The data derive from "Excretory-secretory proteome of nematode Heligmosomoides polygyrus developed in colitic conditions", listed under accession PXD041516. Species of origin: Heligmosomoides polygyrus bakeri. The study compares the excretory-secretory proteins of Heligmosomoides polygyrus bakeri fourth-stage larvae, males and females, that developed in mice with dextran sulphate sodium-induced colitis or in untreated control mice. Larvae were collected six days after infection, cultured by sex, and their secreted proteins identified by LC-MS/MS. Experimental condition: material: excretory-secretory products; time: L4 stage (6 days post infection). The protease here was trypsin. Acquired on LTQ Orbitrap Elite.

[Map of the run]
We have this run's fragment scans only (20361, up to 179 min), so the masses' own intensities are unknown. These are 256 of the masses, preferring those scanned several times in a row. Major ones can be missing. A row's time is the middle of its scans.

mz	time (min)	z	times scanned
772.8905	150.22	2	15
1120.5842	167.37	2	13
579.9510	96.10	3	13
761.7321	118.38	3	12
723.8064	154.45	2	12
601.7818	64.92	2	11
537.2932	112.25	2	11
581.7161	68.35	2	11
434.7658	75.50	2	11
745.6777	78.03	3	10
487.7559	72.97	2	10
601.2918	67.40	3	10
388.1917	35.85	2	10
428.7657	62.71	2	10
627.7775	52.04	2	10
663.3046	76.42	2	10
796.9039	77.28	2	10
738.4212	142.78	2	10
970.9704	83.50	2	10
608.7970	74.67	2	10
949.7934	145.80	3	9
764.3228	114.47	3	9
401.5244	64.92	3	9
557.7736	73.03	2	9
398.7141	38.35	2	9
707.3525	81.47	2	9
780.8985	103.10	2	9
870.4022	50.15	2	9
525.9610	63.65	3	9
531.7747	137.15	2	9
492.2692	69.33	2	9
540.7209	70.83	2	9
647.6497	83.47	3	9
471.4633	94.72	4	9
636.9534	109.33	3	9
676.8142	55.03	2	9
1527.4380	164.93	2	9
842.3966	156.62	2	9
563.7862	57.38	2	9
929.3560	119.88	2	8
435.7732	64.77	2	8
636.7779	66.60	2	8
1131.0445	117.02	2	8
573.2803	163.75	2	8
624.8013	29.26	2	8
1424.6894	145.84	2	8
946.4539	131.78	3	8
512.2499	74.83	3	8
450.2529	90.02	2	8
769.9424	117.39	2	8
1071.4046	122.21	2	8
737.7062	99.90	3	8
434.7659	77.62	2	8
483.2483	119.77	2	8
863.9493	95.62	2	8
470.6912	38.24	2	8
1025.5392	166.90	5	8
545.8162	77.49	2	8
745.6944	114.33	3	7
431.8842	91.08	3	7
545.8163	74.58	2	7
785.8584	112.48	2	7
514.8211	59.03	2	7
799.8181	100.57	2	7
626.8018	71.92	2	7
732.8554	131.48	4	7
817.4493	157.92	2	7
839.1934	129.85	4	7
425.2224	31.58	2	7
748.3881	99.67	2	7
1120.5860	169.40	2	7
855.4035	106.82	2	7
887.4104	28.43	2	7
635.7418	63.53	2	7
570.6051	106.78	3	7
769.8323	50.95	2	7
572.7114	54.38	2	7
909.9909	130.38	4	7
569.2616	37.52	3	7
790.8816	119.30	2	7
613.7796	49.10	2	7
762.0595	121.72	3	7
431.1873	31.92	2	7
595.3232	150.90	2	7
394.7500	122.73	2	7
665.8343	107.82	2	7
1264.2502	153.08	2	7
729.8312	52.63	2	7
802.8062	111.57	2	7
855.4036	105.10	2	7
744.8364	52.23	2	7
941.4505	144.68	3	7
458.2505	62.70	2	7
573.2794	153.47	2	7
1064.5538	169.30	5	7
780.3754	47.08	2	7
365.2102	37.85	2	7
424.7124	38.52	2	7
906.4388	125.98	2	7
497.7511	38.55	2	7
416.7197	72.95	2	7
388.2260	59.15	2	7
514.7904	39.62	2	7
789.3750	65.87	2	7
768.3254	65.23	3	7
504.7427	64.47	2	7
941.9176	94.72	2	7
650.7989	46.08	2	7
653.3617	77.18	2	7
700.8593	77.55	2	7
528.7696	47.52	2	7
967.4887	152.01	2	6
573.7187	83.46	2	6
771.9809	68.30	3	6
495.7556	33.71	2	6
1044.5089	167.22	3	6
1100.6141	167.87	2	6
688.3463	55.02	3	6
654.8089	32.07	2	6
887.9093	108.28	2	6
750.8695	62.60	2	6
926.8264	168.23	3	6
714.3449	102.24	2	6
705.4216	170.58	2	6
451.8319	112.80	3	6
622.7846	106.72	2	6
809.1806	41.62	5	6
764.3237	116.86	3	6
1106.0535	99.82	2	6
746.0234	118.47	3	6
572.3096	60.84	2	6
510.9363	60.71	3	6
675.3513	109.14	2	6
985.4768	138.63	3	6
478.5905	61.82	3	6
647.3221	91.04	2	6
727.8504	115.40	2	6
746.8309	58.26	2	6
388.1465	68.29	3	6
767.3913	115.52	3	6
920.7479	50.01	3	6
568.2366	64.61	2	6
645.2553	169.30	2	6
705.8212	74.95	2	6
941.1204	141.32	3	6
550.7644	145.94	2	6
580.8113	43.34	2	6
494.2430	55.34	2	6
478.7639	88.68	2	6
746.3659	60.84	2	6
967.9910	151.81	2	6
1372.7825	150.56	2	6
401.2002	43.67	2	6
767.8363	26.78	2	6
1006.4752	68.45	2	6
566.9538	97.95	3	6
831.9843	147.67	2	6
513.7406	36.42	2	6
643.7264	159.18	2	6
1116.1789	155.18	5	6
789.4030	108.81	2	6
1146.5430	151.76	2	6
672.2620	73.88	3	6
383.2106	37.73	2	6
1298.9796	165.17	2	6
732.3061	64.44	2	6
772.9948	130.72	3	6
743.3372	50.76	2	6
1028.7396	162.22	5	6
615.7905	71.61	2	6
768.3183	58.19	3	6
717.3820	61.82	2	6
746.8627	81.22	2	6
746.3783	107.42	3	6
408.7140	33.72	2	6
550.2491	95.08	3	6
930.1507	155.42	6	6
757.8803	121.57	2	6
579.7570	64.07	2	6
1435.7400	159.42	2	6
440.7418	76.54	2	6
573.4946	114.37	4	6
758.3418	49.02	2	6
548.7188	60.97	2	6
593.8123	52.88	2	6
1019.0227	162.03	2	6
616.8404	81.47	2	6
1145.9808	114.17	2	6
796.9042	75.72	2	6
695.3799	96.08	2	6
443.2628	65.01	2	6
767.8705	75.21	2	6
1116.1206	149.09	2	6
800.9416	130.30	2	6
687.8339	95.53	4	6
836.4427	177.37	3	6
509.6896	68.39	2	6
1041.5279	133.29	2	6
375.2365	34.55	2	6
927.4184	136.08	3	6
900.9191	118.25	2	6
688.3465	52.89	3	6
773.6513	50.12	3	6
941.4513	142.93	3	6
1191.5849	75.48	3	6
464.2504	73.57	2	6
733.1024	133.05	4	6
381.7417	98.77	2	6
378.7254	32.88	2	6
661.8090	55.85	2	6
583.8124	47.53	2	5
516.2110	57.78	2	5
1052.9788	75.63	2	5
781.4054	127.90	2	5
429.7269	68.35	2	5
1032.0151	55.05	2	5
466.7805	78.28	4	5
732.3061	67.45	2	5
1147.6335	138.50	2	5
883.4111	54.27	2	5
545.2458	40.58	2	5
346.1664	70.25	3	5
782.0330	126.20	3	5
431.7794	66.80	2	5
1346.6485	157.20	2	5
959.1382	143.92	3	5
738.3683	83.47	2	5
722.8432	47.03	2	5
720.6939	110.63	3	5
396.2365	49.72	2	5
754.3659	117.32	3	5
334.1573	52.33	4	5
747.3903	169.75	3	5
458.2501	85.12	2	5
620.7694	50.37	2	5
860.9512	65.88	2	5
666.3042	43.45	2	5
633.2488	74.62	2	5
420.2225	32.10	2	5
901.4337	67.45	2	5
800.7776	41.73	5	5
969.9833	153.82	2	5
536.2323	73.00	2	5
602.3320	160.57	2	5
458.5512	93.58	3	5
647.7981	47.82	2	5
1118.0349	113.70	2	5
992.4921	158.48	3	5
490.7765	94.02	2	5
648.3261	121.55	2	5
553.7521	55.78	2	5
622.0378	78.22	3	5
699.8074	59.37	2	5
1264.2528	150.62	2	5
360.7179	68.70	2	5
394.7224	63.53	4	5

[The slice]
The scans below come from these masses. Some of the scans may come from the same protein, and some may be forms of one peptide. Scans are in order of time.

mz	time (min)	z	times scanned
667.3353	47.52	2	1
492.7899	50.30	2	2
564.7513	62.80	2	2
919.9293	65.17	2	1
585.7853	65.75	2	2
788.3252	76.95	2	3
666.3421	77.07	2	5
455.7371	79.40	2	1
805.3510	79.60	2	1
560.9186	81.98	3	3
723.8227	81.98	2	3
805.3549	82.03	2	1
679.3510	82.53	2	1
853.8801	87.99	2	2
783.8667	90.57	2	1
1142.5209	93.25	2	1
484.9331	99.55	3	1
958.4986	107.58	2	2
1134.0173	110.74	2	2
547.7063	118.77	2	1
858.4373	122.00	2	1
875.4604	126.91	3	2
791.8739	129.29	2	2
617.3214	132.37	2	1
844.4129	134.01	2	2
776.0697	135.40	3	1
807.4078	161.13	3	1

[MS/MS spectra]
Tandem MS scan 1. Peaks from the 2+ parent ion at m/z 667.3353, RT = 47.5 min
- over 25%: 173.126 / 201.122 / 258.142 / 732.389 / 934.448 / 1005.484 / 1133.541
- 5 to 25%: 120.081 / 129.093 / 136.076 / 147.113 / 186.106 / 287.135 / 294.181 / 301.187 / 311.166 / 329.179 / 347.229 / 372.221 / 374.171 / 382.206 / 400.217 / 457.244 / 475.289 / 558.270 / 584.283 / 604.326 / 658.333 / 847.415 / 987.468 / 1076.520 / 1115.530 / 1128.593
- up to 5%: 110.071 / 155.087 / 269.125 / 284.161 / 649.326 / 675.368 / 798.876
Peak annotations:
- y1 +K, 147.113
- y3 +SL, 347.229
- y4 +Q, 475.289
- y5 +E, 604.326
- y6 +A, 675.368
- y7 +G, 732.389
- y8 +D, 847.415
- y9 +S, 934.448
- y10 +A, 1005.484
- y11 +A, 1076.520
- y12 +G, 1133.541
- b2 +SI, 201.122
- b3 +G, 258.142
- b4 +A, 329.179
- b5 +A, 400.217
- y10-H2O, 987.468
- y12-H2O, 1115.530
- y12-H2O^2+, 558.270
- b4-H2O, 311.166
- b5-H2O, 382.206
- a2, 173.126
- a4, 301.187
- a5, 372.221
- p-H2O^2+, 658.333
- internal-GAAS, 287.135
Suggested sequence: SIGAASDGAEQSLK
Probability: 99%
Other possibilities: none close

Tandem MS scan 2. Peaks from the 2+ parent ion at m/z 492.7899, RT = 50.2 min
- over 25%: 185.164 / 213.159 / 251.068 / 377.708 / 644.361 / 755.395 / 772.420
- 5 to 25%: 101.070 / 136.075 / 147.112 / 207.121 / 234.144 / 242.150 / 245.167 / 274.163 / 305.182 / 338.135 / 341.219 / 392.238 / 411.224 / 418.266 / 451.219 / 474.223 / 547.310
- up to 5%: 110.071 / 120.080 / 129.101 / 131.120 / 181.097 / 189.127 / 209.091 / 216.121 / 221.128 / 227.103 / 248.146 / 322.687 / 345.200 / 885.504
Peak annotations:
- y1 +K, 147.112
- y2 +S, 234.144
- y3 +A, 305.182
- y4 +L, 418.266
- y5 +E, 547.310
- y6 +P, 644.361
- y6^2+, 322.687
- y7 +Q, 772.420
- y8 +I, 885.504
- b2 +VI, 213.159
- b3 +Q, 341.219
- y1-H2O, 129.101
- y7-NH3, 755.395
- y7-H2O^2+, 377.708
- a2, 185.164
- internal-PE-H2O, 209.091
- internal-PE, 227.103
- internal-IQ, 242.150
- internal-PELA, 411.224
- imm(Q), 101.070
Suggested sequence: VIQPELASK
Probability: 99%
Other possibilities: none close

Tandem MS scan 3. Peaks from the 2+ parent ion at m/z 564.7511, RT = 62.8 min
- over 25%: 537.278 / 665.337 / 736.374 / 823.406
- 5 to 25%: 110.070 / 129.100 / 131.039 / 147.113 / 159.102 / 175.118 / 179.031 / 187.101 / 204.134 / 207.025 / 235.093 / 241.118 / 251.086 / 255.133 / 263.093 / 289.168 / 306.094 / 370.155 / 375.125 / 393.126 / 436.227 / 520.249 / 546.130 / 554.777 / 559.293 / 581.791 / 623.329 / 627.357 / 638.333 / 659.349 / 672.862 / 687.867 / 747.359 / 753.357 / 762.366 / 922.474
Peak annotations:
- y1 +R, 175.118
- y3 +FN, 436.227
- y4 +T, 537.278
- y5 +Q, 665.337
- y6 +A, 736.374
- y7 +S, 823.406
- y8 +V, 922.474
- b2 +GC[+45.9877], 207.025
- b3 +V, 306.094
- b4 +S, 393.126
- y4-NH3, 520.249
- a2, 179.031
Suggested sequence: GC[+45.9877]VSAQTFNR
Probability: 99%
Other possibilities: none close

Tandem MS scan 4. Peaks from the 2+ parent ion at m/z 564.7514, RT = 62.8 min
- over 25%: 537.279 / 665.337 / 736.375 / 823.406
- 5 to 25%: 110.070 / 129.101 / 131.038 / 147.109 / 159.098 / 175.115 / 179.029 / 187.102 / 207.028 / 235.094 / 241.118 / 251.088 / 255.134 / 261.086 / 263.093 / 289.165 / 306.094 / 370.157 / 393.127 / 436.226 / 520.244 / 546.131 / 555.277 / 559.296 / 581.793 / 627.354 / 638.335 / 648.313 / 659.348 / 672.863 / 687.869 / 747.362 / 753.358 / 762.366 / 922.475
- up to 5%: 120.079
The same precursor as scan 3 and at about the same time. Recurring here: scan 3's b3, b4, y3, y4, y5, y6, y7 and y8.
Peak annotations:
- y2 +NR, 289.165
- y3 +F, 436.226
- y4 +T, 537.279
- y5 +Q, 665.337
- y6 +A, 736.375
- y7 +S, 823.406
- y8 +V, 922.475
- b2 +GC[+45.9877], 207.028
- b3 +V, 306.094
- b4 +S, 393.127
- y5-NH3, 648.313
- a2, 179.029
- imm(F), 120.079
Suggested sequence: GC[+45.9877]VSAQTFNR
Probability: 99%
Other possibilities: none close

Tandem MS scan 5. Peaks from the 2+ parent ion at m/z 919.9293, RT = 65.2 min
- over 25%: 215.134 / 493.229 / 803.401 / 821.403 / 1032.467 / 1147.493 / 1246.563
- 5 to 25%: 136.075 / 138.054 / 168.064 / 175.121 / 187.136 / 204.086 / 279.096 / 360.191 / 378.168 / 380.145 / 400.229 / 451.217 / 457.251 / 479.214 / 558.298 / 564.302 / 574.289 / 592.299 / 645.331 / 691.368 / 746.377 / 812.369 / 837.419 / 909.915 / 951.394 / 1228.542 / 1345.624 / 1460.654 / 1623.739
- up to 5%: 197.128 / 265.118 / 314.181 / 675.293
Peak annotations:
- y1 +R, 175.121
- y3 +PQ, 400.229
- y4 +G, 457.251
- y5 +T, 558.298
- y6 +S, 645.331
- y7 +T, 746.377
- y8 +G, 803.401
- y10 +ND, 1032.467
- y11 +D, 1147.493
- y12 +V, 1246.563
- y13 +V, 1345.624
- y14 +D, 1460.654
- y15 +Y, 1623.739
- y15^2+, 812.369
- b4, 493.229
- b5 +V, 592.299
- b6 +V, 691.368
- y12-H2O, 1228.542
- b2-H2O, 197.128
- b3-H2O, 360.191
- b5-H2O, 574.289
- a5, 564.302
- internal-TY, 265.118
- internal-YD, 279.096
- internal-YDV, 378.168
- internal-TYD, 380.145
- internal-TYDV, 479.214
- imm(Y), 136.075
Suggested sequence: ITYDVVDNDGTSTGPQR via the M+1 peak
Probability: 99%
Other possibilities: none close

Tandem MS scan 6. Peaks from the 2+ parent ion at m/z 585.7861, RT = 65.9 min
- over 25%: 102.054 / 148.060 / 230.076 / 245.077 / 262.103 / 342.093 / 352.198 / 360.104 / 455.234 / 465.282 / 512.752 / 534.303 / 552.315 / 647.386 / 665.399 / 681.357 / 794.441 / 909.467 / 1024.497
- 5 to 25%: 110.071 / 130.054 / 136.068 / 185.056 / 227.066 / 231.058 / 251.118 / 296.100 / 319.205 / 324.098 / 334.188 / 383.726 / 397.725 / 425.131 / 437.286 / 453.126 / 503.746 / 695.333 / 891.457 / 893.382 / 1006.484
Peak annotations:
- y1 +E, 148.060
- y2 +N, 262.103
- b3 +ITH, 352.198
- b4 +L, 465.282
- b5 +S, 552.315
- b6 +L, 665.399
- b7 +E, 794.441
- b7^2+, 397.725
- b8 +D, 909.467
- b8^2+, 455.234
- y2-NH3, 245.077
- y3-NH3, 360.104
- b3-H2O, 334.188
- b5-H2O, 534.303
- b6-H2O, 647.386
- b8-H2O, 891.457
- b9-NH3, 1006.484
- b9-NH3^2+, 503.746
- a4, 437.286
- internal-DN, 230.076
- imm(E), 102.054
- imm(H), 110.071
Suggested sequence: ITHLSLEDNE
Probability: 99%
Other possibilities: none close

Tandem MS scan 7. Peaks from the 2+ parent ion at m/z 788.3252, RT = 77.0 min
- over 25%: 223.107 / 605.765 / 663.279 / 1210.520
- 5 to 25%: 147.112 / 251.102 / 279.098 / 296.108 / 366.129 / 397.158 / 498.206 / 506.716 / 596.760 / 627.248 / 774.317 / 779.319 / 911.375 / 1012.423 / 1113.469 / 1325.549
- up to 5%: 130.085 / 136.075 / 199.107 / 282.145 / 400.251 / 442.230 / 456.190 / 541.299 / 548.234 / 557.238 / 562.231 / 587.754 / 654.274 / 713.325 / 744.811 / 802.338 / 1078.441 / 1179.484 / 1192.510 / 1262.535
Peak annotations:
- y1 +K, 147.112
- y2 +C[+45.9877], 296.108
- y3 +T, 397.158
- y4 +T, 498.206
- y5 +E, 627.248
- y6 +F, 774.317
- y7 +H, 911.375
- y7^2+, 456.190
- y8 +T, 1012.423
- y8^2+, 506.716
- y9 +T, 1113.469
- y9^2+, 557.238
- y10 +P, 1210.520
- y10^2+, 605.765
- y11 +D, 1325.549
- y11^2+, 663.279
- y12^2+ +Y, 744.811
- b2 +SY, 251.102
- b3 +D, 366.129
- b7, 802.338
- b9 +FE, 1078.441
- b10 +T, 1179.484
- y1-NH3, 130.085
- y9-H2O^2+, 548.234
- y10-H2O, 1192.510
- y10-H2O^2+, 596.760
- y11-H2O^2+, 654.274
- b11-H2O, 1262.535
- a2, 223.107
- p-H2O^2+, 779.319
- internal-PT, 199.107
- internal-YD, 279.098
- internal-PTTHFE, 713.325
- imm(Y), 136.075
Suggested sequence: SYDPTTHFETTC[+45.9877]K
Probability: 99%
Other possibilities: none close

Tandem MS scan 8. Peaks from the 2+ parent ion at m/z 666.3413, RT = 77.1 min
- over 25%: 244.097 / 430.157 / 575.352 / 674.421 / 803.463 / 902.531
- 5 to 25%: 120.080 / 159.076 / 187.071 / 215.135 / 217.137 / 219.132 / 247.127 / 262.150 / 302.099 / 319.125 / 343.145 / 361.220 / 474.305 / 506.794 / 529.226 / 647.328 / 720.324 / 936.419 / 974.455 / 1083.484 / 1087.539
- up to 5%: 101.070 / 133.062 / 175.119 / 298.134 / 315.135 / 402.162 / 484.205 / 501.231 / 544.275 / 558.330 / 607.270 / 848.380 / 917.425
Peak annotations:
- y1 +R, 175.119
- y2 +S, 262.150
- y3 +V, 361.220
- y4 +I, 474.305
- y5 +T, 575.352
- y6 +V, 674.421
- y7 +E, 803.463
- y8 +V, 902.531
- b2 +DA, 187.071
- b3 +D, 302.099
- b4 +Q, 430.157
- b5 +V, 529.226
- y5-NH3, 558.330
- y9-H2O^2+, 506.794
- a2, 159.076
- a4, 402.162
- a5, 501.231
- imm(Q), 101.070
Suggested sequence: DADQVEVTIVSR
Probability: 99%
Other possibilities: none close

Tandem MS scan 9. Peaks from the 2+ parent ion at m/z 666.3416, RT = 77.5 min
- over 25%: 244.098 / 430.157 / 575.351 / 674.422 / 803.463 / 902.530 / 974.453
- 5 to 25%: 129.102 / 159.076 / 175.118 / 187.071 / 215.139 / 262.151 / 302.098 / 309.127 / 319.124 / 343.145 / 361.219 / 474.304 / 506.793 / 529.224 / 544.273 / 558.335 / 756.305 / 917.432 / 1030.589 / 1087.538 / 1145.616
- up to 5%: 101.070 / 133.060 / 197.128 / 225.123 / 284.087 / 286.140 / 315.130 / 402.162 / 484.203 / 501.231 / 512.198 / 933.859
The same precursor as scan 8 and at about the same time. The peaks in common include scan 8's y1, y2, y3, y4, y5, y6, y7 and y8.
Peak annotations:
- y1 +R, 175.118
- y2 +S, 262.151
- y3 +V, 361.219
- y4 +I, 474.304
- y5 +T, 575.351
- y6 +V, 674.422
- y7 +E, 803.463
- y8 +V, 902.530
- y9 +Q, 1030.589
- y10 +D, 1145.616
- b2 +DA, 187.071
- b3 +D, 302.098
- b4 +Q, 430.157
- b5 +V, 529.224
- y9-H2O^2+, 506.793
- b3-H2O, 284.087
- b5-NH3, 512.198
- a2, 159.076
- a4, 402.162
- a5, 501.231
- internal-TI-H2O, 197.128
- internal-TI, 215.139
- internal-ADQ, 315.130
- imm(Q), 101.070
Suggested sequence: DADQVEVTIVSR
Probability: 99%
Other possibilities: none close

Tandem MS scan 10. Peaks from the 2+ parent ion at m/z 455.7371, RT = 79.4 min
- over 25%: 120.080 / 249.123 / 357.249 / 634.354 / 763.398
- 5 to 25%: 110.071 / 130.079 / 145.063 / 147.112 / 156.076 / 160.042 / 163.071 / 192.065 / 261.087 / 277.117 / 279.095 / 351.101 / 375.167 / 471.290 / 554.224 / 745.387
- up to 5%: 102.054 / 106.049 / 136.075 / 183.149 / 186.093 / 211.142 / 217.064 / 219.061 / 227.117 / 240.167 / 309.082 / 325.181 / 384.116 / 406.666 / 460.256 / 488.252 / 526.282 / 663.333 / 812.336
Peak annotations:
- y1 +K, 147.112
- y3 +PL, 357.249
- y4 +N, 471.290
- y5 +Y, 634.354
- y6 +E, 763.398
- b2 +FE, 277.117
- b4 +YN, 554.224
- y6-H2O, 745.387
- a2, 249.123
- internal-PL-CO, 183.149
- internal-PL, 211.142
- internal-YNP, 375.167
- internal-YNPL, 488.252
- imm(E), 102.054
- imm(F), 120.080
- imm(Y), 136.075
Suggested sequence: FEYNPLK
Probability: 99%
Other possibilities: none close

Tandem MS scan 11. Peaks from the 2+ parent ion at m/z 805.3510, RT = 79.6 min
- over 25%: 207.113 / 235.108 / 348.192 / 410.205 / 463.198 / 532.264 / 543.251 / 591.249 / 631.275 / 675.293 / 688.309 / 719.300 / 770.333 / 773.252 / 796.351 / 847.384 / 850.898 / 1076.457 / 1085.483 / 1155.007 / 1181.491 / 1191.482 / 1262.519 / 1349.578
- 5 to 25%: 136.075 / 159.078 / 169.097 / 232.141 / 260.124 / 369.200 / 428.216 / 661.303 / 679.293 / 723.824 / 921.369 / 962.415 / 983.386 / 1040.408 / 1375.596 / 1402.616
Peak annotations:
- y2 +GR, 232.141
- y3 +H, 369.200
- y4 +Y, 532.264
- y5 +E, 661.303
- y6 +W, 847.384
- y7 +D, 962.415
- y8 +N, 1076.457
- y9 +D, 1191.482
- y10 +A, 1262.519
- y11 +L, 1375.596
- y11^2+, 688.309
- y12^2+ +A, 723.824
- b2 +YA, 235.108
- b3 +L, 348.192
- y11-H2O^2+, 679.293
- b6-NH3, 631.275
- a2, 207.113
- p-H2O^2+, 796.351
- imm(Y), 136.075
Suggested sequence: YALADNDWEYHGR
Probability: 90%
Other possibilities: none close

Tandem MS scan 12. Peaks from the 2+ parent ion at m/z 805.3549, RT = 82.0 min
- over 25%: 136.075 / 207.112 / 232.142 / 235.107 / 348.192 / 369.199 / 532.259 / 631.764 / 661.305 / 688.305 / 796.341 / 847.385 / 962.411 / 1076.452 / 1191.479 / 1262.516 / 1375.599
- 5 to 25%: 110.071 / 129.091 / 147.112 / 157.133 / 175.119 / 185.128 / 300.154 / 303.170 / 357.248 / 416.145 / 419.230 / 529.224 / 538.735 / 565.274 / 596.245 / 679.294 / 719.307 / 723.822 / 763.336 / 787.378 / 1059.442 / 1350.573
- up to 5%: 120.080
The same precursor as scan 11, but 2 min later. Shared peaks include that scan's y6, y7, y8, y9, y10, y11, y11^2+ and y12^2+.
Peak annotations:
- y1 +R, 175.119
- y2 +G, 232.142
- y3 +H, 369.199
- y4 +Y, 532.259
- y5 +E, 661.305
- y6 +W, 847.385
- y7 +D, 962.411
- y8 +N, 1076.452
- y8^2+, 538.735
- y9 +D, 1191.479
- y9^2+, 596.245
- y10 +A, 1262.516
- y10^2+, 631.764
- y11 +L, 1375.599
- y11^2+, 688.305
- y12^2+ +A, 723.822
- b2 +YA, 235.107
- b3 +L, 348.192
- b4 +A, 419.230
- y11-H2O^2+, 679.294
- a2, 207.112
- p-H2O^2+, 796.341
- internal-AL-CO, 157.133
- internal-AL, 185.128
- internal-LAD, 300.154
- imm(H), 110.071
- imm(Y), 136.075
Suggested sequence: YALADNDWEYHGR
Probability: 99%
Other possibilities: none close

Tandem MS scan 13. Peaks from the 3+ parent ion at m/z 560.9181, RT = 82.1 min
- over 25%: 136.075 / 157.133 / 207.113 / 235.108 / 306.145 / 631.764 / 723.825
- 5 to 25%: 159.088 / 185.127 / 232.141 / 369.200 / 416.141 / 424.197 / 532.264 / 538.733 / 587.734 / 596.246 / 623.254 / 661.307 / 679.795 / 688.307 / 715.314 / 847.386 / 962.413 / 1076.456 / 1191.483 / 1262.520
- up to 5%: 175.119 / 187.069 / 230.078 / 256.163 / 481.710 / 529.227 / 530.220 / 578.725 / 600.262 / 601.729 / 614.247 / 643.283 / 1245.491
Relative to scan 12, this peptide measures about 71.04 Da heavier. The peaks in common include scan 12's y8, y8^2+, y9, y9^2+, y10, y10^2+, y11^2+ and y12^2+. Moved by the same mass: scan 12's b2 to 306.145 (b3 here).
Peak annotations:
- y1 +R, 175.119
- y2 +G, 232.141
- y3 +H, 369.200
- y4 +Y, 532.264
- y5 +E, 661.307
- y6 +W, 847.386
- y6^2+, 424.197
- y7 +D, 962.413
- y7^2+, 481.710
- y8 +N, 1076.456
- y8^2+, 538.733
- y9 +D, 1191.483
- y9^2+, 596.246
- y10 +A, 1262.520
- y10^2+, 631.764
- y11^2+ +L, 688.307
- y12^2+ +A, 723.825
- b2 +AY, 235.108
- b3 +A, 306.145
- y8-NH3^2+, 530.220
- y9-NH3^2+, 587.734
- y10-NH3, 1245.491
- y10-NH3^2+, 623.254
- y11-NH3^2+, 679.795
- y12-NH3^2+, 715.314
- a2, 207.113
- internal-AL-CO, 157.133
- internal-AL, 185.127
- internal-DN, 230.078
- internal-ADND, 416.141
- imm(Y), 136.075
Suggested sequence: AYALADNDWEYHGR
Probability: 99%
Other possibilities: none close

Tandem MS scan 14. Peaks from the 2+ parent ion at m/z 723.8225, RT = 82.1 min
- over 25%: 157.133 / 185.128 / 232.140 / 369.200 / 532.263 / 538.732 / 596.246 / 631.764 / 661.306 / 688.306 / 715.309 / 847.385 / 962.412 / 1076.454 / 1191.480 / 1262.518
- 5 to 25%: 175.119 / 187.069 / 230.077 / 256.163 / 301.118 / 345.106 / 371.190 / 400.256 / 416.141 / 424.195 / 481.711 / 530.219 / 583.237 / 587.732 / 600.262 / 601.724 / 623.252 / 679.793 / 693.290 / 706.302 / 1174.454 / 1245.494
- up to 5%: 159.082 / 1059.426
Against scan 11, the neutral mass is about 163.06 Da lighter. The peaks in common include that scan's y4, y5, y6, y7, y8, y9, y10 and y11^2+.
Peak annotations:
- y1 +R, 175.119
- y2 +G, 232.140
- y3 +H, 369.200
- y4 +Y, 532.263
- y5 +E, 661.306
- y6 +W, 847.385
- y6^2+, 424.195
- y7 +D, 962.412
- y7^2+, 481.711
- y8 +N, 1076.454
- y8^2+, 538.732
- y9 +D, 1191.480
- y9^2+, 596.246
- y10 +A, 1262.518
- y10^2+, 631.764
- y11^2+ +L, 688.306
- b2 +AL, 185.128
- b3 +A, 256.163
- b4 +D, 371.190
- b6 +ND, 600.262
- y8-NH3, 1059.426
- y8-NH3^2+, 530.219
- y9-NH3, 1174.454
- y9-NH3^2+, 587.732
- y10-NH3, 1245.494
- y10-NH3^2+, 623.252
- y11-NH3^2+, 679.793
- b6-NH3, 583.237
- a2, 157.133
- p-NH3^2+, 715.309
- internal-DN, 230.077
- internal-DND, 345.106
- internal-ADND, 416.141
Suggested sequence: ALADNDWEYHGR
Probability: 99%
Other possibilities: none close

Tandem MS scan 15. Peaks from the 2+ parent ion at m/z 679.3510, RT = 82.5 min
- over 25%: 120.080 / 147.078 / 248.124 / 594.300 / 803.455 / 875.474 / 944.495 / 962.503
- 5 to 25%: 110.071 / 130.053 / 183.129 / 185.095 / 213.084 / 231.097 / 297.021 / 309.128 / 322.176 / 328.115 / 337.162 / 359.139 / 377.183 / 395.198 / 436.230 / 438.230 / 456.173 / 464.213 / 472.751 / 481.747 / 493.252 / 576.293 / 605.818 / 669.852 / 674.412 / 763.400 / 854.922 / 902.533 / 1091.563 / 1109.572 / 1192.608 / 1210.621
Peak annotations:
- y6, 674.412
- y7 +E, 803.455
- y8 +V, 902.533
- b2 +[+26.0157]-DA, 213.084
- b3 +D, 328.115
- b4 +Q, 456.173
- a2, 185.095
Suggested sequence: [+26.0157]-DADQVEVTIVSR
Probability: 35%
Other possibilities: something else (prob. 65%)

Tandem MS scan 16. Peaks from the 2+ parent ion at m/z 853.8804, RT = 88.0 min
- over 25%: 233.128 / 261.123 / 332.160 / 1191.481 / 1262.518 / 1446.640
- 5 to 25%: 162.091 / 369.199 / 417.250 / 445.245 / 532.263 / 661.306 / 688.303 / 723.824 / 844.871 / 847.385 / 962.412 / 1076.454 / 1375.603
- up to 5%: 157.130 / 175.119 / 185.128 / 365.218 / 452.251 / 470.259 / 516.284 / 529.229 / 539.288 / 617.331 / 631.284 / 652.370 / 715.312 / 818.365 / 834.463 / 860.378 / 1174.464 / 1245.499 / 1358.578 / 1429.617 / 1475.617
Relative to scan 13, the neutral mass is about 26.01 Da heavier. Shared peaks include scan 13's y5, y6, y7, y8, y9, y10, y11^2+ and y12^2+. Shifted by that mass: that scan's b2 to 261.123, b3 to 332.160.
Peak annotations:
- y1 +R, 175.119
- y3 +HG, 369.199
- y4 +Y, 532.263
- y5 +E, 661.306
- y6 +W, 847.385
- y7 +D, 962.412
- y8 +N, 1076.454
- y9 +D, 1191.481
- y10 +A, 1262.518
- y11 +L, 1375.603
- y11^2+, 688.303
- y12 +A, 1446.640
- y12^2+, 723.824
- b2 +[+26.0157]-AY, 261.123
- b3 +A, 332.160
- b4 +L, 445.245
- b5 +A, 516.284
- b8 +DND, 860.378
- b12, 1475.617
- y9-NH3, 1174.464
- y10-NH3, 1245.499
- y11-NH3, 1358.578
- y12-NH3, 1429.617
- y12-NH3^2+, 715.312
- a2, 233.128
- a4, 417.250
- p-H2O^2+, 844.871
- internal-AL, 185.128
Suggested sequence: [+26.0157]-AYALADNDWEYHGR
Probability: 55%
Other possibilities: something else (prob. 45%)

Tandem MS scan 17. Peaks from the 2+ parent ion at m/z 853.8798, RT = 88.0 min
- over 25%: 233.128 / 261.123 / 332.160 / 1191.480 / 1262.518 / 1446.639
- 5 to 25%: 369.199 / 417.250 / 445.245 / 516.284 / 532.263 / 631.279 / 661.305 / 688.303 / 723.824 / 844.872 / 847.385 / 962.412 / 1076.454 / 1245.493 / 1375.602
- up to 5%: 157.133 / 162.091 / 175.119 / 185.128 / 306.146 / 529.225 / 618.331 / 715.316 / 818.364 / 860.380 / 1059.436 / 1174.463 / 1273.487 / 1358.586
Compared with scan 13, this peptide measures about 26.01 Da heavier. The peaks in common include that scan's y5, y6, y7, y8, y9, y10, y11^2+ and y12^2+. Moved by the same mass: scan 13's b2 to 261.123, b3 to 332.160.
Peak annotations:
- y1 +R, 175.119
- y3 +HG, 369.199
- y4 +Y, 532.263
- y5 +E, 661.305
- y6 +W, 847.385
- y7 +D, 962.412
- y8 +N, 1076.454
- y9 +D, 1191.480
- y10 +A, 1262.518
- y11 +L, 1375.602
- y11^2+, 688.303
- y12 +A, 1446.639
- y12^2+, 723.824
- b2 +[+26.0157]-AY, 261.123
- b3 +A, 332.160
- b4 +L, 445.245
- b5 +A, 516.284
- b8 +DND, 860.380
- y8-NH3, 1059.436
- y9-NH3, 1174.463
- y10-NH3, 1245.493
- y11-NH3, 1358.586
- y12-NH3^2+, 715.316
- a2, 233.128
- a4, 417.250
- p-H2O^2+, 844.872
- internal-AL-CO, 157.133
- internal-AL, 185.128
Suggested sequence: [+26.0157]-AYALADNDWEYHGR
Probability: 65%
Other possibilities: something else (prob. 35%)

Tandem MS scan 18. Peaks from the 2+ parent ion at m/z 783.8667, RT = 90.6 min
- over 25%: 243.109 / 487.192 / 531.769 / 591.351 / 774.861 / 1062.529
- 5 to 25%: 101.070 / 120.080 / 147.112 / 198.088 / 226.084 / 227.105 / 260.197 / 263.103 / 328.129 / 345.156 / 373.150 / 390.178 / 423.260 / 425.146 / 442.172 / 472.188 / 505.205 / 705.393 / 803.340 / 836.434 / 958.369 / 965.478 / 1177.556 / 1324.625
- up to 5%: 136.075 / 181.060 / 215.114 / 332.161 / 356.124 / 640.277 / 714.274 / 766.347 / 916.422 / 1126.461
Peak annotations:
- y1 +K, 147.112
- y2 +L, 260.197
- y3 +Y, 423.260
- y5 +PA, 591.351
- y6 +N, 705.393
- y7 +M, 836.434
- y8 +E, 965.478
- y9 +P, 1062.529
- y9^2+, 531.769
- y10 +D, 1177.556
- y11 +F, 1324.625
- b2 +QN, 243.109
- b3 +F, 390.178
- b4 +D, 505.205
- b2-NH3, 226.084
- b3-NH3, 373.150
- b4-H2O, 487.192
- b6-NH3, 714.274
- b8-H2O, 958.369
- b10-H2O, 1126.461
- a1, 101.070
- a2, 215.114
- p-H2O^2+, 774.861
- internal-FD, 263.103
- internal-PAY, 332.161
- internal-PEMN, 472.188
- internal-PEMNPA, 640.277
- imm(F), 120.080
- imm(Y), 136.075
Suggested sequence: QNFDPEMNPAYLK
Probability: 99%
Other possibilities: none close

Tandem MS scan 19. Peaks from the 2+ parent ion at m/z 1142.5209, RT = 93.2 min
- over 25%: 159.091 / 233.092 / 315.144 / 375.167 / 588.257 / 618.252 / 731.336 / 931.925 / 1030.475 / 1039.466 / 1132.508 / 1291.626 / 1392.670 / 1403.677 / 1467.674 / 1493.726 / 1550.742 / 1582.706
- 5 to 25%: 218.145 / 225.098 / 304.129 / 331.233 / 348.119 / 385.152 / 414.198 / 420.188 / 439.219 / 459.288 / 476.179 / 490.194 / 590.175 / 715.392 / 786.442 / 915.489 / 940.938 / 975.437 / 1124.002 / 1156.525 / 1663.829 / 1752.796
Peak annotations:
- y3 +YEK, 439.219
- y9, 1156.525
- y12 +PDV, 1467.674
- y13 +D, 1582.706
- y15 +GL, 1752.796
- y16^2+ +Q, 940.938
- y12-CH4SO, 1403.677
- y16-H2O^2+, 931.925
- b3-H2O, 385.152
- a3, 375.167
- internal-QGLD, 414.198
- imm(W), 159.091
Suggested sequence: DTWQGLDPDVNTM[+15.9949]QQVYEK via the M+1 peak
Probability: 90%
Other possibilities: none close

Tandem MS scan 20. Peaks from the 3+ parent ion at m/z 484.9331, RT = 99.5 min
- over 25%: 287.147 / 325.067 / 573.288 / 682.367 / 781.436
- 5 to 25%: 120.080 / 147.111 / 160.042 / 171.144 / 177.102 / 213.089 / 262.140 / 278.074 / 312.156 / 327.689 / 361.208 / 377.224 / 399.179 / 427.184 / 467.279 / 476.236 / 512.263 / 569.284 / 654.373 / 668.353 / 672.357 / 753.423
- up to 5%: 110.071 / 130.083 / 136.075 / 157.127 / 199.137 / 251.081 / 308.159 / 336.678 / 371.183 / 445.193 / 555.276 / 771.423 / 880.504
Peak annotations:
- y1 +K, 147.111
- y2 +D, 262.140
- y3 +V, 361.208
- y4 +D, 476.236
- y5 +P, 573.288
- y5^2+, 287.147
- y6 +V, 672.357
- y6^2+, 336.678
- y7 +V, 771.423
- b4, 399.179
- b5 +I, 512.263
- b6 +G, 569.284
- b7 +I, 682.367
- b8 +V, 781.436
- b9 +V, 880.504
- y5-H2O, 555.276
- a2, 177.102
- a4, 371.183
- a7, 654.373
- internal-PD, 213.089
- internal-VPD, 312.156
- internal-PDVD, 427.184
- imm(H), 110.071
- imm(F), 120.080
Suggested sequence: GFGHIGIVVPDVDK
Probability: 99%
Other possibilities: none close

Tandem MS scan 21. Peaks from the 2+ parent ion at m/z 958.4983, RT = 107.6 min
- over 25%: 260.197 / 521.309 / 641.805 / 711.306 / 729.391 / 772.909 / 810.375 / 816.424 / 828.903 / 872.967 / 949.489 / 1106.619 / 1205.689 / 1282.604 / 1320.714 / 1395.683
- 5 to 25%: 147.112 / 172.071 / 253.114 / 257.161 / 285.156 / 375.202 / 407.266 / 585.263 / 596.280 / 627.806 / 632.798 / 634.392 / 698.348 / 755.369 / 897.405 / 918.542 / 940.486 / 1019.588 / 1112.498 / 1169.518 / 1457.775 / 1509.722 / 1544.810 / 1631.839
Peak annotations:
- y1 +K, 147.112
- y2 +I, 260.197
- y3 +F, 407.266
- y4 +N, 521.309
- y5 +I, 634.392
- y8 +NGL, 918.542
- y9 +T, 1019.588
- y10 +S, 1106.619
- y11 +V, 1205.689
- y12 +D, 1320.714
- y13 +H, 1457.775
- y13^2+, 729.391
- y14 +S, 1544.810
- y14^2+, 772.909
- y15 +S, 1631.839
- y15^2+, 816.424
- y16^2+ +I, 872.967
- b2 +GN, 172.071
- b3 +I, 285.156
- b6 +SSH, 596.280
- b7 +D, 711.306
- b8 +V, 810.375
- b9 +S, 897.405
- b11 +TN, 1112.498
- b12 +G, 1169.518
- b12^2+, 585.263
- b13 +L, 1282.604
- b13^2+, 641.805
- b14 +I, 1395.683
- b14^2+, 698.348
- b15 +N, 1509.722
- b15^2+, 755.369
- b16^2+ +F, 828.903
- b13-H2O^2+, 632.798
- a3, 257.161
- p-H2O^2+, 949.489
- internal-INF, 375.202
Suggested sequence: GNISSHDVSTNGLINFIK
Probability: 99%
Other possibilities: none close

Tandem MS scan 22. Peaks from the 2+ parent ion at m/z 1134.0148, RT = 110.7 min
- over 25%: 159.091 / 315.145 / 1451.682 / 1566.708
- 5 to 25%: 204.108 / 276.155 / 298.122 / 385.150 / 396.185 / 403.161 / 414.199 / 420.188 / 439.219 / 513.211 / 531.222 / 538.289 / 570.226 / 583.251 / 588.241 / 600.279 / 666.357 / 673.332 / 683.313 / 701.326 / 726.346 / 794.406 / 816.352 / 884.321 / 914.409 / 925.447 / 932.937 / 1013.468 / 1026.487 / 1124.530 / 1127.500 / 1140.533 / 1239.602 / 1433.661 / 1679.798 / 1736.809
Peak annotations:
- y2 +EK, 276.155
- y3 +Y, 439.219
- y4 +V, 538.289
- y6 +QQ, 794.406
- y7 +M, 925.447
- y8 +T, 1026.487
- y9 +N, 1140.533
- y10 +V, 1239.602
- y12 +PD, 1451.682
- y12^2+, 726.346
- y13 +D, 1566.708
- y14 +L, 1679.798
- y15 +G, 1736.809
- y16^2+ +Q, 932.937
- b3 +DTW, 403.161
- b4 +Q, 531.222
- b5 +G, 588.241
- b6 +L, 701.326
- b7 +D, 816.352
- b10 +PDV, 1127.500
- y12-H2O, 1433.661
- b3-H2O, 385.150
- b4-H2O, 513.211
- b5-H2O, 570.226
- b6-H2O, 683.313
- a6, 673.332
- internal-WQ, 315.145
- internal-QGLD, 414.199
- imm(W), 159.091
Suggested sequence: DTWQGLDPDVNTMQQVYEK
Probability: 99%
Other possibilities: none close

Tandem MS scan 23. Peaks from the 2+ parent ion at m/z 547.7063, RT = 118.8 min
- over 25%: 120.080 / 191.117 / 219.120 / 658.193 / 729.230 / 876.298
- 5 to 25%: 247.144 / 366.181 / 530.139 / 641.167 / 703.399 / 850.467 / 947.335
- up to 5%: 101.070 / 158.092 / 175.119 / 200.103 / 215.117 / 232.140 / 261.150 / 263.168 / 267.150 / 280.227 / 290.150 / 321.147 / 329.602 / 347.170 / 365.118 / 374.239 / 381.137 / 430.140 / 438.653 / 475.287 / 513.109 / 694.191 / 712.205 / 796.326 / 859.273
Peak annotations:
- y1 +R, 175.119
- y2 +G, 232.140
- y3 +C[+45.9877], 381.137
- y4 +C[+45.9877], 530.139
- y5 +Q, 658.193
- y5^2+, 329.602
- y6 +A, 729.230
- y6^2+, 365.118
- y7 +F, 876.298
- y7^2+, 438.653
- y8 +A, 947.335
- b3 +FAF, 366.181
- y1-NH3, 158.092
- y4-NH3, 513.109
- y5-NH3, 641.167
- y6-NH3, 712.205
- y7-NH3, 859.273
- y7-NH3^2+, 430.140
- a2, 191.117
- internal-AQ, 200.103
- internal-AFA, 290.150
- internal-FAQ, 347.170
- imm(Q), 101.070
- imm(F), 120.080
Suggested sequence: FAFAQC[+45.9877]C[+45.9877]GR
Probability: 99%
Other possibilities: none close

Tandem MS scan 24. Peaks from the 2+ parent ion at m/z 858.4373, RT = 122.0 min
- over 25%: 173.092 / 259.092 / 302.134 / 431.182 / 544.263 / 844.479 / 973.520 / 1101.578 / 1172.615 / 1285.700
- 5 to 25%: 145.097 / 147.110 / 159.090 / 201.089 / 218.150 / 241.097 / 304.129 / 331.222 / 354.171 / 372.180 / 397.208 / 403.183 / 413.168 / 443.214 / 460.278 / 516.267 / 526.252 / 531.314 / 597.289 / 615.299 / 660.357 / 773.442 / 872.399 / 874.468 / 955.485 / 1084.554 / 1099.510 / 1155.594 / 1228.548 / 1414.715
Peak annotations:
- y2 +AK, 218.150
- y4 +EL, 460.278
- y5 +A, 531.314
- y6 +E, 660.357
- y7 +L, 773.442
- y8 +A, 844.479
- y9 +E, 973.520
- y10 +Q, 1101.578
- y11 +A, 1172.615
- y12 +L, 1285.700
- b2 +TA, 173.092
- b3 +E, 302.134
- b4 +E, 431.182
- b5 +L, 544.263
- b6 +A, 615.299
- b8 +QE, 872.399
- y10-NH3, 1084.554
- y11-NH3, 1155.594
- b4-H2O, 413.168
- b5-H2O, 526.252
- b6-H2O, 597.289
- a2, 145.097
- a4, 403.183
- a5, 516.267
- internal-EE, 259.092
- internal-AEEL, 443.214
Suggested sequence: TAEELAQEALEAELAK
Probability: 99%
Other possibilities: none close

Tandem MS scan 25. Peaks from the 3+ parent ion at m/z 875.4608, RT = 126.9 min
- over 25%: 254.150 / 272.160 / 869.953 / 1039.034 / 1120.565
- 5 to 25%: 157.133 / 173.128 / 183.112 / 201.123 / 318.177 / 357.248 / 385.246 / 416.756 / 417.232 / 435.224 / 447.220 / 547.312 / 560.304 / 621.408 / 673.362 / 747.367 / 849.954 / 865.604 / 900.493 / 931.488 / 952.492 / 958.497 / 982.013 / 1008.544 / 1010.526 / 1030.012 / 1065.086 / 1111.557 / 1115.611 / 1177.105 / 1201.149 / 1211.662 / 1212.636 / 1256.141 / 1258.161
Peak annotations:
- y3 +NGK, 318.177
- y4 +E, 447.220
- y5 +I, 560.304
- y11, 1211.662
- y15^2+, 849.954
- y16^2+ +Y, 931.488
- y17^2+ +T, 982.013
- y18^2+ +G, 1010.526
- y19^2+ +G, 1039.034
- y20^2+ +Y, 1120.565
- y21^2+ +I, 1177.105
- y22^2+ +A, 1212.636
- y23^2+ +S, 1256.141
- b2 +LS, 201.123
- b3 +A, 272.160
- b4 +I, 385.246
- y20-H2O^2+, 1111.557
- b2-H2O, 183.112
- b3-H2O, 254.150
- b14-NH3^2+, 747.367
- a2, 173.128
- a4, 357.248
- internal-SAIY, 435.224
Suggested sequence: LSAIYGGTYMLDKPVDNLIIENGK
Probability: 99%
Other possibilities: none close

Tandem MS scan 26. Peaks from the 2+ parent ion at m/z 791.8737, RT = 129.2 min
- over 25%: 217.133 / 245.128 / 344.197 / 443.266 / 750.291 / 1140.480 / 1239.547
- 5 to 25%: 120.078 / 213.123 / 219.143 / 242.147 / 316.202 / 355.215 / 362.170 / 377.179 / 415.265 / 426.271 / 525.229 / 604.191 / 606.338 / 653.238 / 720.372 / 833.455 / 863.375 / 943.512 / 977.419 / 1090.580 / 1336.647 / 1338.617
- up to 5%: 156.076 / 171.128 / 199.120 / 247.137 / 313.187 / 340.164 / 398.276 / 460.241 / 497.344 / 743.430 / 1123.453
Peak annotations:
- y6, 653.238
- y7 +P, 750.291
- y8 +L, 863.375
- y9 +N, 977.419
- y10 +Y, 1140.480
- y11 +V, 1239.547
- y12 +V, 1338.617
- b2 +[+26.0157]-FA, 245.128
- b3 +V, 344.197
- b4 +V, 443.266
- b6 +YN, 720.372
- b7 +L, 833.455
- y10-NH3, 1123.453
- a2, 217.133
- a3, 316.202
- internal-PGAN, 340.164
Suggested sequence: [+26.0157]-FAVVYNLPGANC[+45.9877]DK
Probability: 85%
Other possibilities: something else (prob. 15%)

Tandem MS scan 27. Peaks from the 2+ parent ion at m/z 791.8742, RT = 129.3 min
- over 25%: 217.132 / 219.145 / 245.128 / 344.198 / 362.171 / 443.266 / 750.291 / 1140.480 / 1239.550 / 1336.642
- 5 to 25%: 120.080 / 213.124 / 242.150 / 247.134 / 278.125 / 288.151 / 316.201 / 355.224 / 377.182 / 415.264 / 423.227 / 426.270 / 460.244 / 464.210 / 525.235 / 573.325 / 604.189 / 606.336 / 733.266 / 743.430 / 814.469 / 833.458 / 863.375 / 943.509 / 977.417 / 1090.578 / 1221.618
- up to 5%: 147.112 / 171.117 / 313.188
The same precursor as scan 26 and at about the same time. Shared peaks include that scan's b3, b4, b7, y7, y8, y9, y10 and y11.
Peak annotations:
- y1 +K, 147.112
- y7, 750.291
- y8 +L, 863.375
- y9 +N, 977.417
- y10 +Y, 1140.480
- y11 +V, 1239.550
- b2 +[+26.0157]-FA, 245.128
- b3 +V, 344.198
- b4 +V, 443.266
- b7 +YNL, 833.458
- y7-NH3, 733.266
- a2, 217.132
- a3, 316.201
- internal-VYN, 377.182
- internal-PGANC[+45.9877]D, 604.189
- imm(F), 120.080
Suggested sequence: [+26.0157]-FAVVYNLPGANC[+45.9877]DK
Probability: 85%
Other possibilities: something else (prob. 15%)

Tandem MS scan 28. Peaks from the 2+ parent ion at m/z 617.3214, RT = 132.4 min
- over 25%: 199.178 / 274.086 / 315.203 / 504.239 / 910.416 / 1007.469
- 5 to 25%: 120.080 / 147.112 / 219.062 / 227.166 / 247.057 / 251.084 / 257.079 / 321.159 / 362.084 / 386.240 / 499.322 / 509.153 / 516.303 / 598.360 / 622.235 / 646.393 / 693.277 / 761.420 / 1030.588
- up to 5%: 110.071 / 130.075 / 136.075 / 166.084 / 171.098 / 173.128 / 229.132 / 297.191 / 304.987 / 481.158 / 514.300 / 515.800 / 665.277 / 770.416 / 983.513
Peak annotations:
- y1 +K, 147.112
- y3 +PA, 315.203
- y4 +A, 386.240
- y5 +I, 499.322
- y6 +F, 646.393
- y7 +D, 761.420
- y8 +C[+45.9877], 910.416
- y9 +P, 1007.469
- y9^2+, 504.239
- y3-H2O, 297.191
- a2, 199.178
- internal-PC[+45.9877]-CO, 219.062
- internal-PC[+45.9877], 247.057
- internal-PC[+45.9877]D, 362.084
- internal-PC[+45.9877]DF, 509.153
- internal-PC[+45.9877]DFI, 622.235
- internal-PC[+45.9877]DFIA, 693.277
- imm(F), 120.080
Suggested sequence: LIPC[+45.9877]DFIAPAK
Probability: 99%
Other possibilities: none close

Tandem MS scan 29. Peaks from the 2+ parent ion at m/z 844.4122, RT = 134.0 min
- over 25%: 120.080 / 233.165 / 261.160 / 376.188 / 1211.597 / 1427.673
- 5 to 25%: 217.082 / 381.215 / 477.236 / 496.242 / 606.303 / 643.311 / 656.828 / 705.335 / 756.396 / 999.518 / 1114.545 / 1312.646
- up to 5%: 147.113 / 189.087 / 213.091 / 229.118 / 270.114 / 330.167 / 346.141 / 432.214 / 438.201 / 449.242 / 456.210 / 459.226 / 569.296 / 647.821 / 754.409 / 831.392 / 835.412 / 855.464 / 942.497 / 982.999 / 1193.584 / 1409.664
Peak annotations:
- y1 +K, 147.113
- y3 +FS, 381.215
- y4 +D, 496.242
- y5 +F, 643.311
- y6 +L, 756.396
- y7 +V, 855.464
- y8 +S, 942.497
- y9 +G, 999.518
- y10 +D, 1114.545
- y11 +P, 1211.597
- y11^2+, 606.303
- y12 +T, 1312.646
- y12^2+, 656.828
- y13 +D, 1427.673
- b2 +FI, 261.160
- b3 +D, 376.188
- b4 +T, 477.236
- y11-H2O, 1193.584
- y12-H2O^2+, 647.821
- y13-H2O, 1409.664
- y13-H2O^2+, 705.335
- b4-H2O, 459.226
- a2, 233.165
- a4, 449.242
- p-H2O^2+, 835.412
- internal-DT-CO, 189.087
- internal-DT, 217.082
- internal-ID, 229.118
- internal-IDT, 330.167
- internal-PDGSV, 456.210
- internal-PDGSVL, 569.296
- imm(F), 120.080
Suggested sequence: FIDTPDGSVLFDFSK
Probability: 99%
Other possibilities: none close

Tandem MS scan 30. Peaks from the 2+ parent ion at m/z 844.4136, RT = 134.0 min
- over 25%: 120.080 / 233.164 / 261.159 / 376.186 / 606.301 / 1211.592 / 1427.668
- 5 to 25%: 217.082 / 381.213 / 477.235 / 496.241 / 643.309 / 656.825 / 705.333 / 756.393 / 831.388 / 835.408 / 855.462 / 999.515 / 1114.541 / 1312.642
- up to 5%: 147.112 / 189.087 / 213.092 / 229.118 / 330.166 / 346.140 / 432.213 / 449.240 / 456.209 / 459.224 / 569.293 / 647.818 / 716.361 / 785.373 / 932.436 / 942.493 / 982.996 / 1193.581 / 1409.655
Same precursor as scan 29 and at about the same time. The peaks in common include that scan's y8, y9, y10, y11, y11^2+, y12, y12^2+ and y13.
Peak annotations:
- y1 +K, 147.112
- y3 +FS, 381.213
- y4 +D, 496.241
- y5 +F, 643.309
- y6 +L, 756.393
- y7 +V, 855.462
- y8 +S, 942.493
- y9 +G, 999.515
- y10 +D, 1114.541
- y11 +P, 1211.592
- y11^2+, 606.301
- y12 +T, 1312.642
- y12^2+, 656.825
- y13 +D, 1427.668
- b2 +FI, 261.159
- b3 +D, 376.186
- b4 +T, 477.235
- b9, 932.436
- y11-H2O, 1193.581
- y12-H2O^2+, 647.818
- y13-H2O, 1409.655
- y13-H2O^2+, 705.333
- b4-H2O, 459.224
- a2, 233.164
- a4, 449.240
- p-H2O^2+, 835.408
- internal-DT-CO, 189.087
- internal-DT, 217.082
- internal-ID, 229.118
- internal-IDT, 330.166
- internal-PDGSV, 456.209
- internal-PDGSVL, 569.293
- imm(F), 120.080
Suggested sequence: FIDTPDGSVLFDFSK
Probability: 99%
Other possibilities: none close

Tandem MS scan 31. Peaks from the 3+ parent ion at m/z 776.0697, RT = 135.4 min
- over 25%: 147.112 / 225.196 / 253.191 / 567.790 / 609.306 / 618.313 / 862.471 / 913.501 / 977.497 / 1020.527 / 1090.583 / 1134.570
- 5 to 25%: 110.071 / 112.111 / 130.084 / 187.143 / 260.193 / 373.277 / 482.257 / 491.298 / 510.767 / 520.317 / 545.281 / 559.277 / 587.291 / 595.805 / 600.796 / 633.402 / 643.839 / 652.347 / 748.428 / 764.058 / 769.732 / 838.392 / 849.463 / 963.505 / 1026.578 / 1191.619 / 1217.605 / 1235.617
Peak annotations: none made
Suggested sequence: no peptide assigned

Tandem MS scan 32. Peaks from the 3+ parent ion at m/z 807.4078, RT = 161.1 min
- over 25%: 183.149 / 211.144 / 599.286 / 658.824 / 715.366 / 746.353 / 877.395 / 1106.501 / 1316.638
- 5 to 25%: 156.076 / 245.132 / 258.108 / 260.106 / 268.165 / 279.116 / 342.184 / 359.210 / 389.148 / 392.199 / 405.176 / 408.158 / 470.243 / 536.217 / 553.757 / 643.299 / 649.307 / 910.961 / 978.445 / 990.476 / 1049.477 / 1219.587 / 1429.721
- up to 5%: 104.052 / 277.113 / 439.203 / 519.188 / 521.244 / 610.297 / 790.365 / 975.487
Peak annotations: none made
Suggested sequence: not identified

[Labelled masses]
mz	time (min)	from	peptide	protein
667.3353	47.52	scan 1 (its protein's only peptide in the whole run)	SIGAASDGAEQSLK	Proteasome subunit alpha type (A0A183GNP5) (rests on one peptide)
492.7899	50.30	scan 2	VIQPELASK	Glucose-6-phosphate isomerase (A0A3P8AVX7)
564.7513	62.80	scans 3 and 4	GC[+45.9877]VSAQTFNR	Sushi domain-containing protein (A0A183FDQ8)
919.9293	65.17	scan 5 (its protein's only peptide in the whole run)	ITYDVVDNDGTSTGPQR via the M+1 peak	RNA-binding protein 8A (A0A183FLW8) (rests on one peptide)
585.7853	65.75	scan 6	ITHLSLEDNE	Rab GDP dissociation inhibitor (A0A183FNT2)
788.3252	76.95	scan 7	SYDPTTHFETTC[+45.9877]K	Rab GDP dissociation inhibitor (A0A183FNT2)
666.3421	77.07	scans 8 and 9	DADQVEVTIVSR	Cystatin domain-containing protein (A0A183FZQ5)
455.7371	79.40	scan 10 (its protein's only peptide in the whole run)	FEYNPLK	Hyaluronidase (A0A3P8AQV6) (rests on one peptide)
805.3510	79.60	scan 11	YALADNDWEYHGR	Sushi domain-containing protein (A0A183FDQ8)
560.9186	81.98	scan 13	AYALADNDWEYHGR	Sushi domain-containing protein (A0A183FDQ8)
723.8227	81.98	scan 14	ALADNDWEYHGR	Sushi domain-containing protein (A0A183FDQ8)
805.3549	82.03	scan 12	YALADNDWEYHGR	Sushi domain-containing protein (A0A183FDQ8)
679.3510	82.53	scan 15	[+26.0157]-DADQVEVTIVSR (only a guess)	Cystatin domain-containing protein (A0A183FZQ5), if the peptide is right
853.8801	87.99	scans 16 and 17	[+26.0157]-AYALADNDWEYHGR (uncertain)	Sushi domain-containing protein (A0A183FDQ8), if the peptide is right
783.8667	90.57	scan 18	QNFDPEMNPAYLK	Cystatin domain-containing protein (A0A183FZQ5)
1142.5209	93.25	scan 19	DTWQGLDPDVNTM[+15.9949]QQVYEK via the M+1 peak	Rab GDP dissociation inhibitor (A0A183FNT2)
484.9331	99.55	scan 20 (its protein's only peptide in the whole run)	GFGHIGIVVPDVDK	Aldoketomutase (A0A183GMK1) (rests on one peptide)
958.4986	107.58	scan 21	GNISSHDVSTNGLINFIK	Glucose-6-phosphate isomerase (A0A3P8AVX7)
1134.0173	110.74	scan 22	DTWQGLDPDVNTMQQVYEK	Rab GDP dissociation inhibitor (A0A183FNT2)
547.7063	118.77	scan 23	FAFAQC[+45.9877]C[+45.9877]GR	Sushi domain-containing protein (A0A183FDQ8)
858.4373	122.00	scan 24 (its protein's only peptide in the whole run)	TAEELAQEALEAELAK	HABP4_PAI-RBP1 domain-containing protein (A0A183FR14) (rests on one peptide)
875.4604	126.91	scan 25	LSAIYGGTYMLDKPVDNLIIENGK	Rab GDP dissociation inhibitor (A0A183FNT2)
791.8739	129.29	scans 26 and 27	[+26.0157]-FAVVYNLPGANC[+45.9877]DK	Cystatin domain-containing protein (A0A183FZQ5)
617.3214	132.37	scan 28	LIPC[+45.9877]DFIAPAK	Glucose-6-phosphate isomerase (A0A3P8AVX7)
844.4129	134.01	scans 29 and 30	FIDTPDGSVLFDFSK	Glucose-6-phosphate isomerase (A0A3P8AVX7)
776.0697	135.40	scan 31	unknown	-
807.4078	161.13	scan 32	unknown	-

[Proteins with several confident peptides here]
- Scans 2, 21, 28, 29 and 30: 4 peptides of Glucose-6-phosphate isomerase (HPBE_LOCUS20202, A0A3P8AVX7). These scans cover residues 43-57, 400-410 and 523-549 of its 551 residues.
- Scans 3, 4, 11, 12, 13, 14 and 23: 5 peptides of Sushi domain-containing protein (HPBE_LOCUS4419, A0A183FDQ8). These scans cover residues 18-40 and 46-55 of its 421 residues. Scans 16 and 17 may belong here too.
- Scans 6, 7, 19, 22 and 25: 4 peptides of Rab GDP dissociation inhibitor (HPBE_LOCUS9202, A0A183FNT2). These scans cover residues 157-175, 241-264, 403-415 and 434-443 of its 443 residues.
- Scans 8, 9, 18, 26 and 27: 3 peptides of Cystatin domain-containing protein (HPBE_LOCUS14259, A0A183FZQ5). These scans cover residues 40-64 and 96-109 of its 139 residues. Scan 15 may belong here too.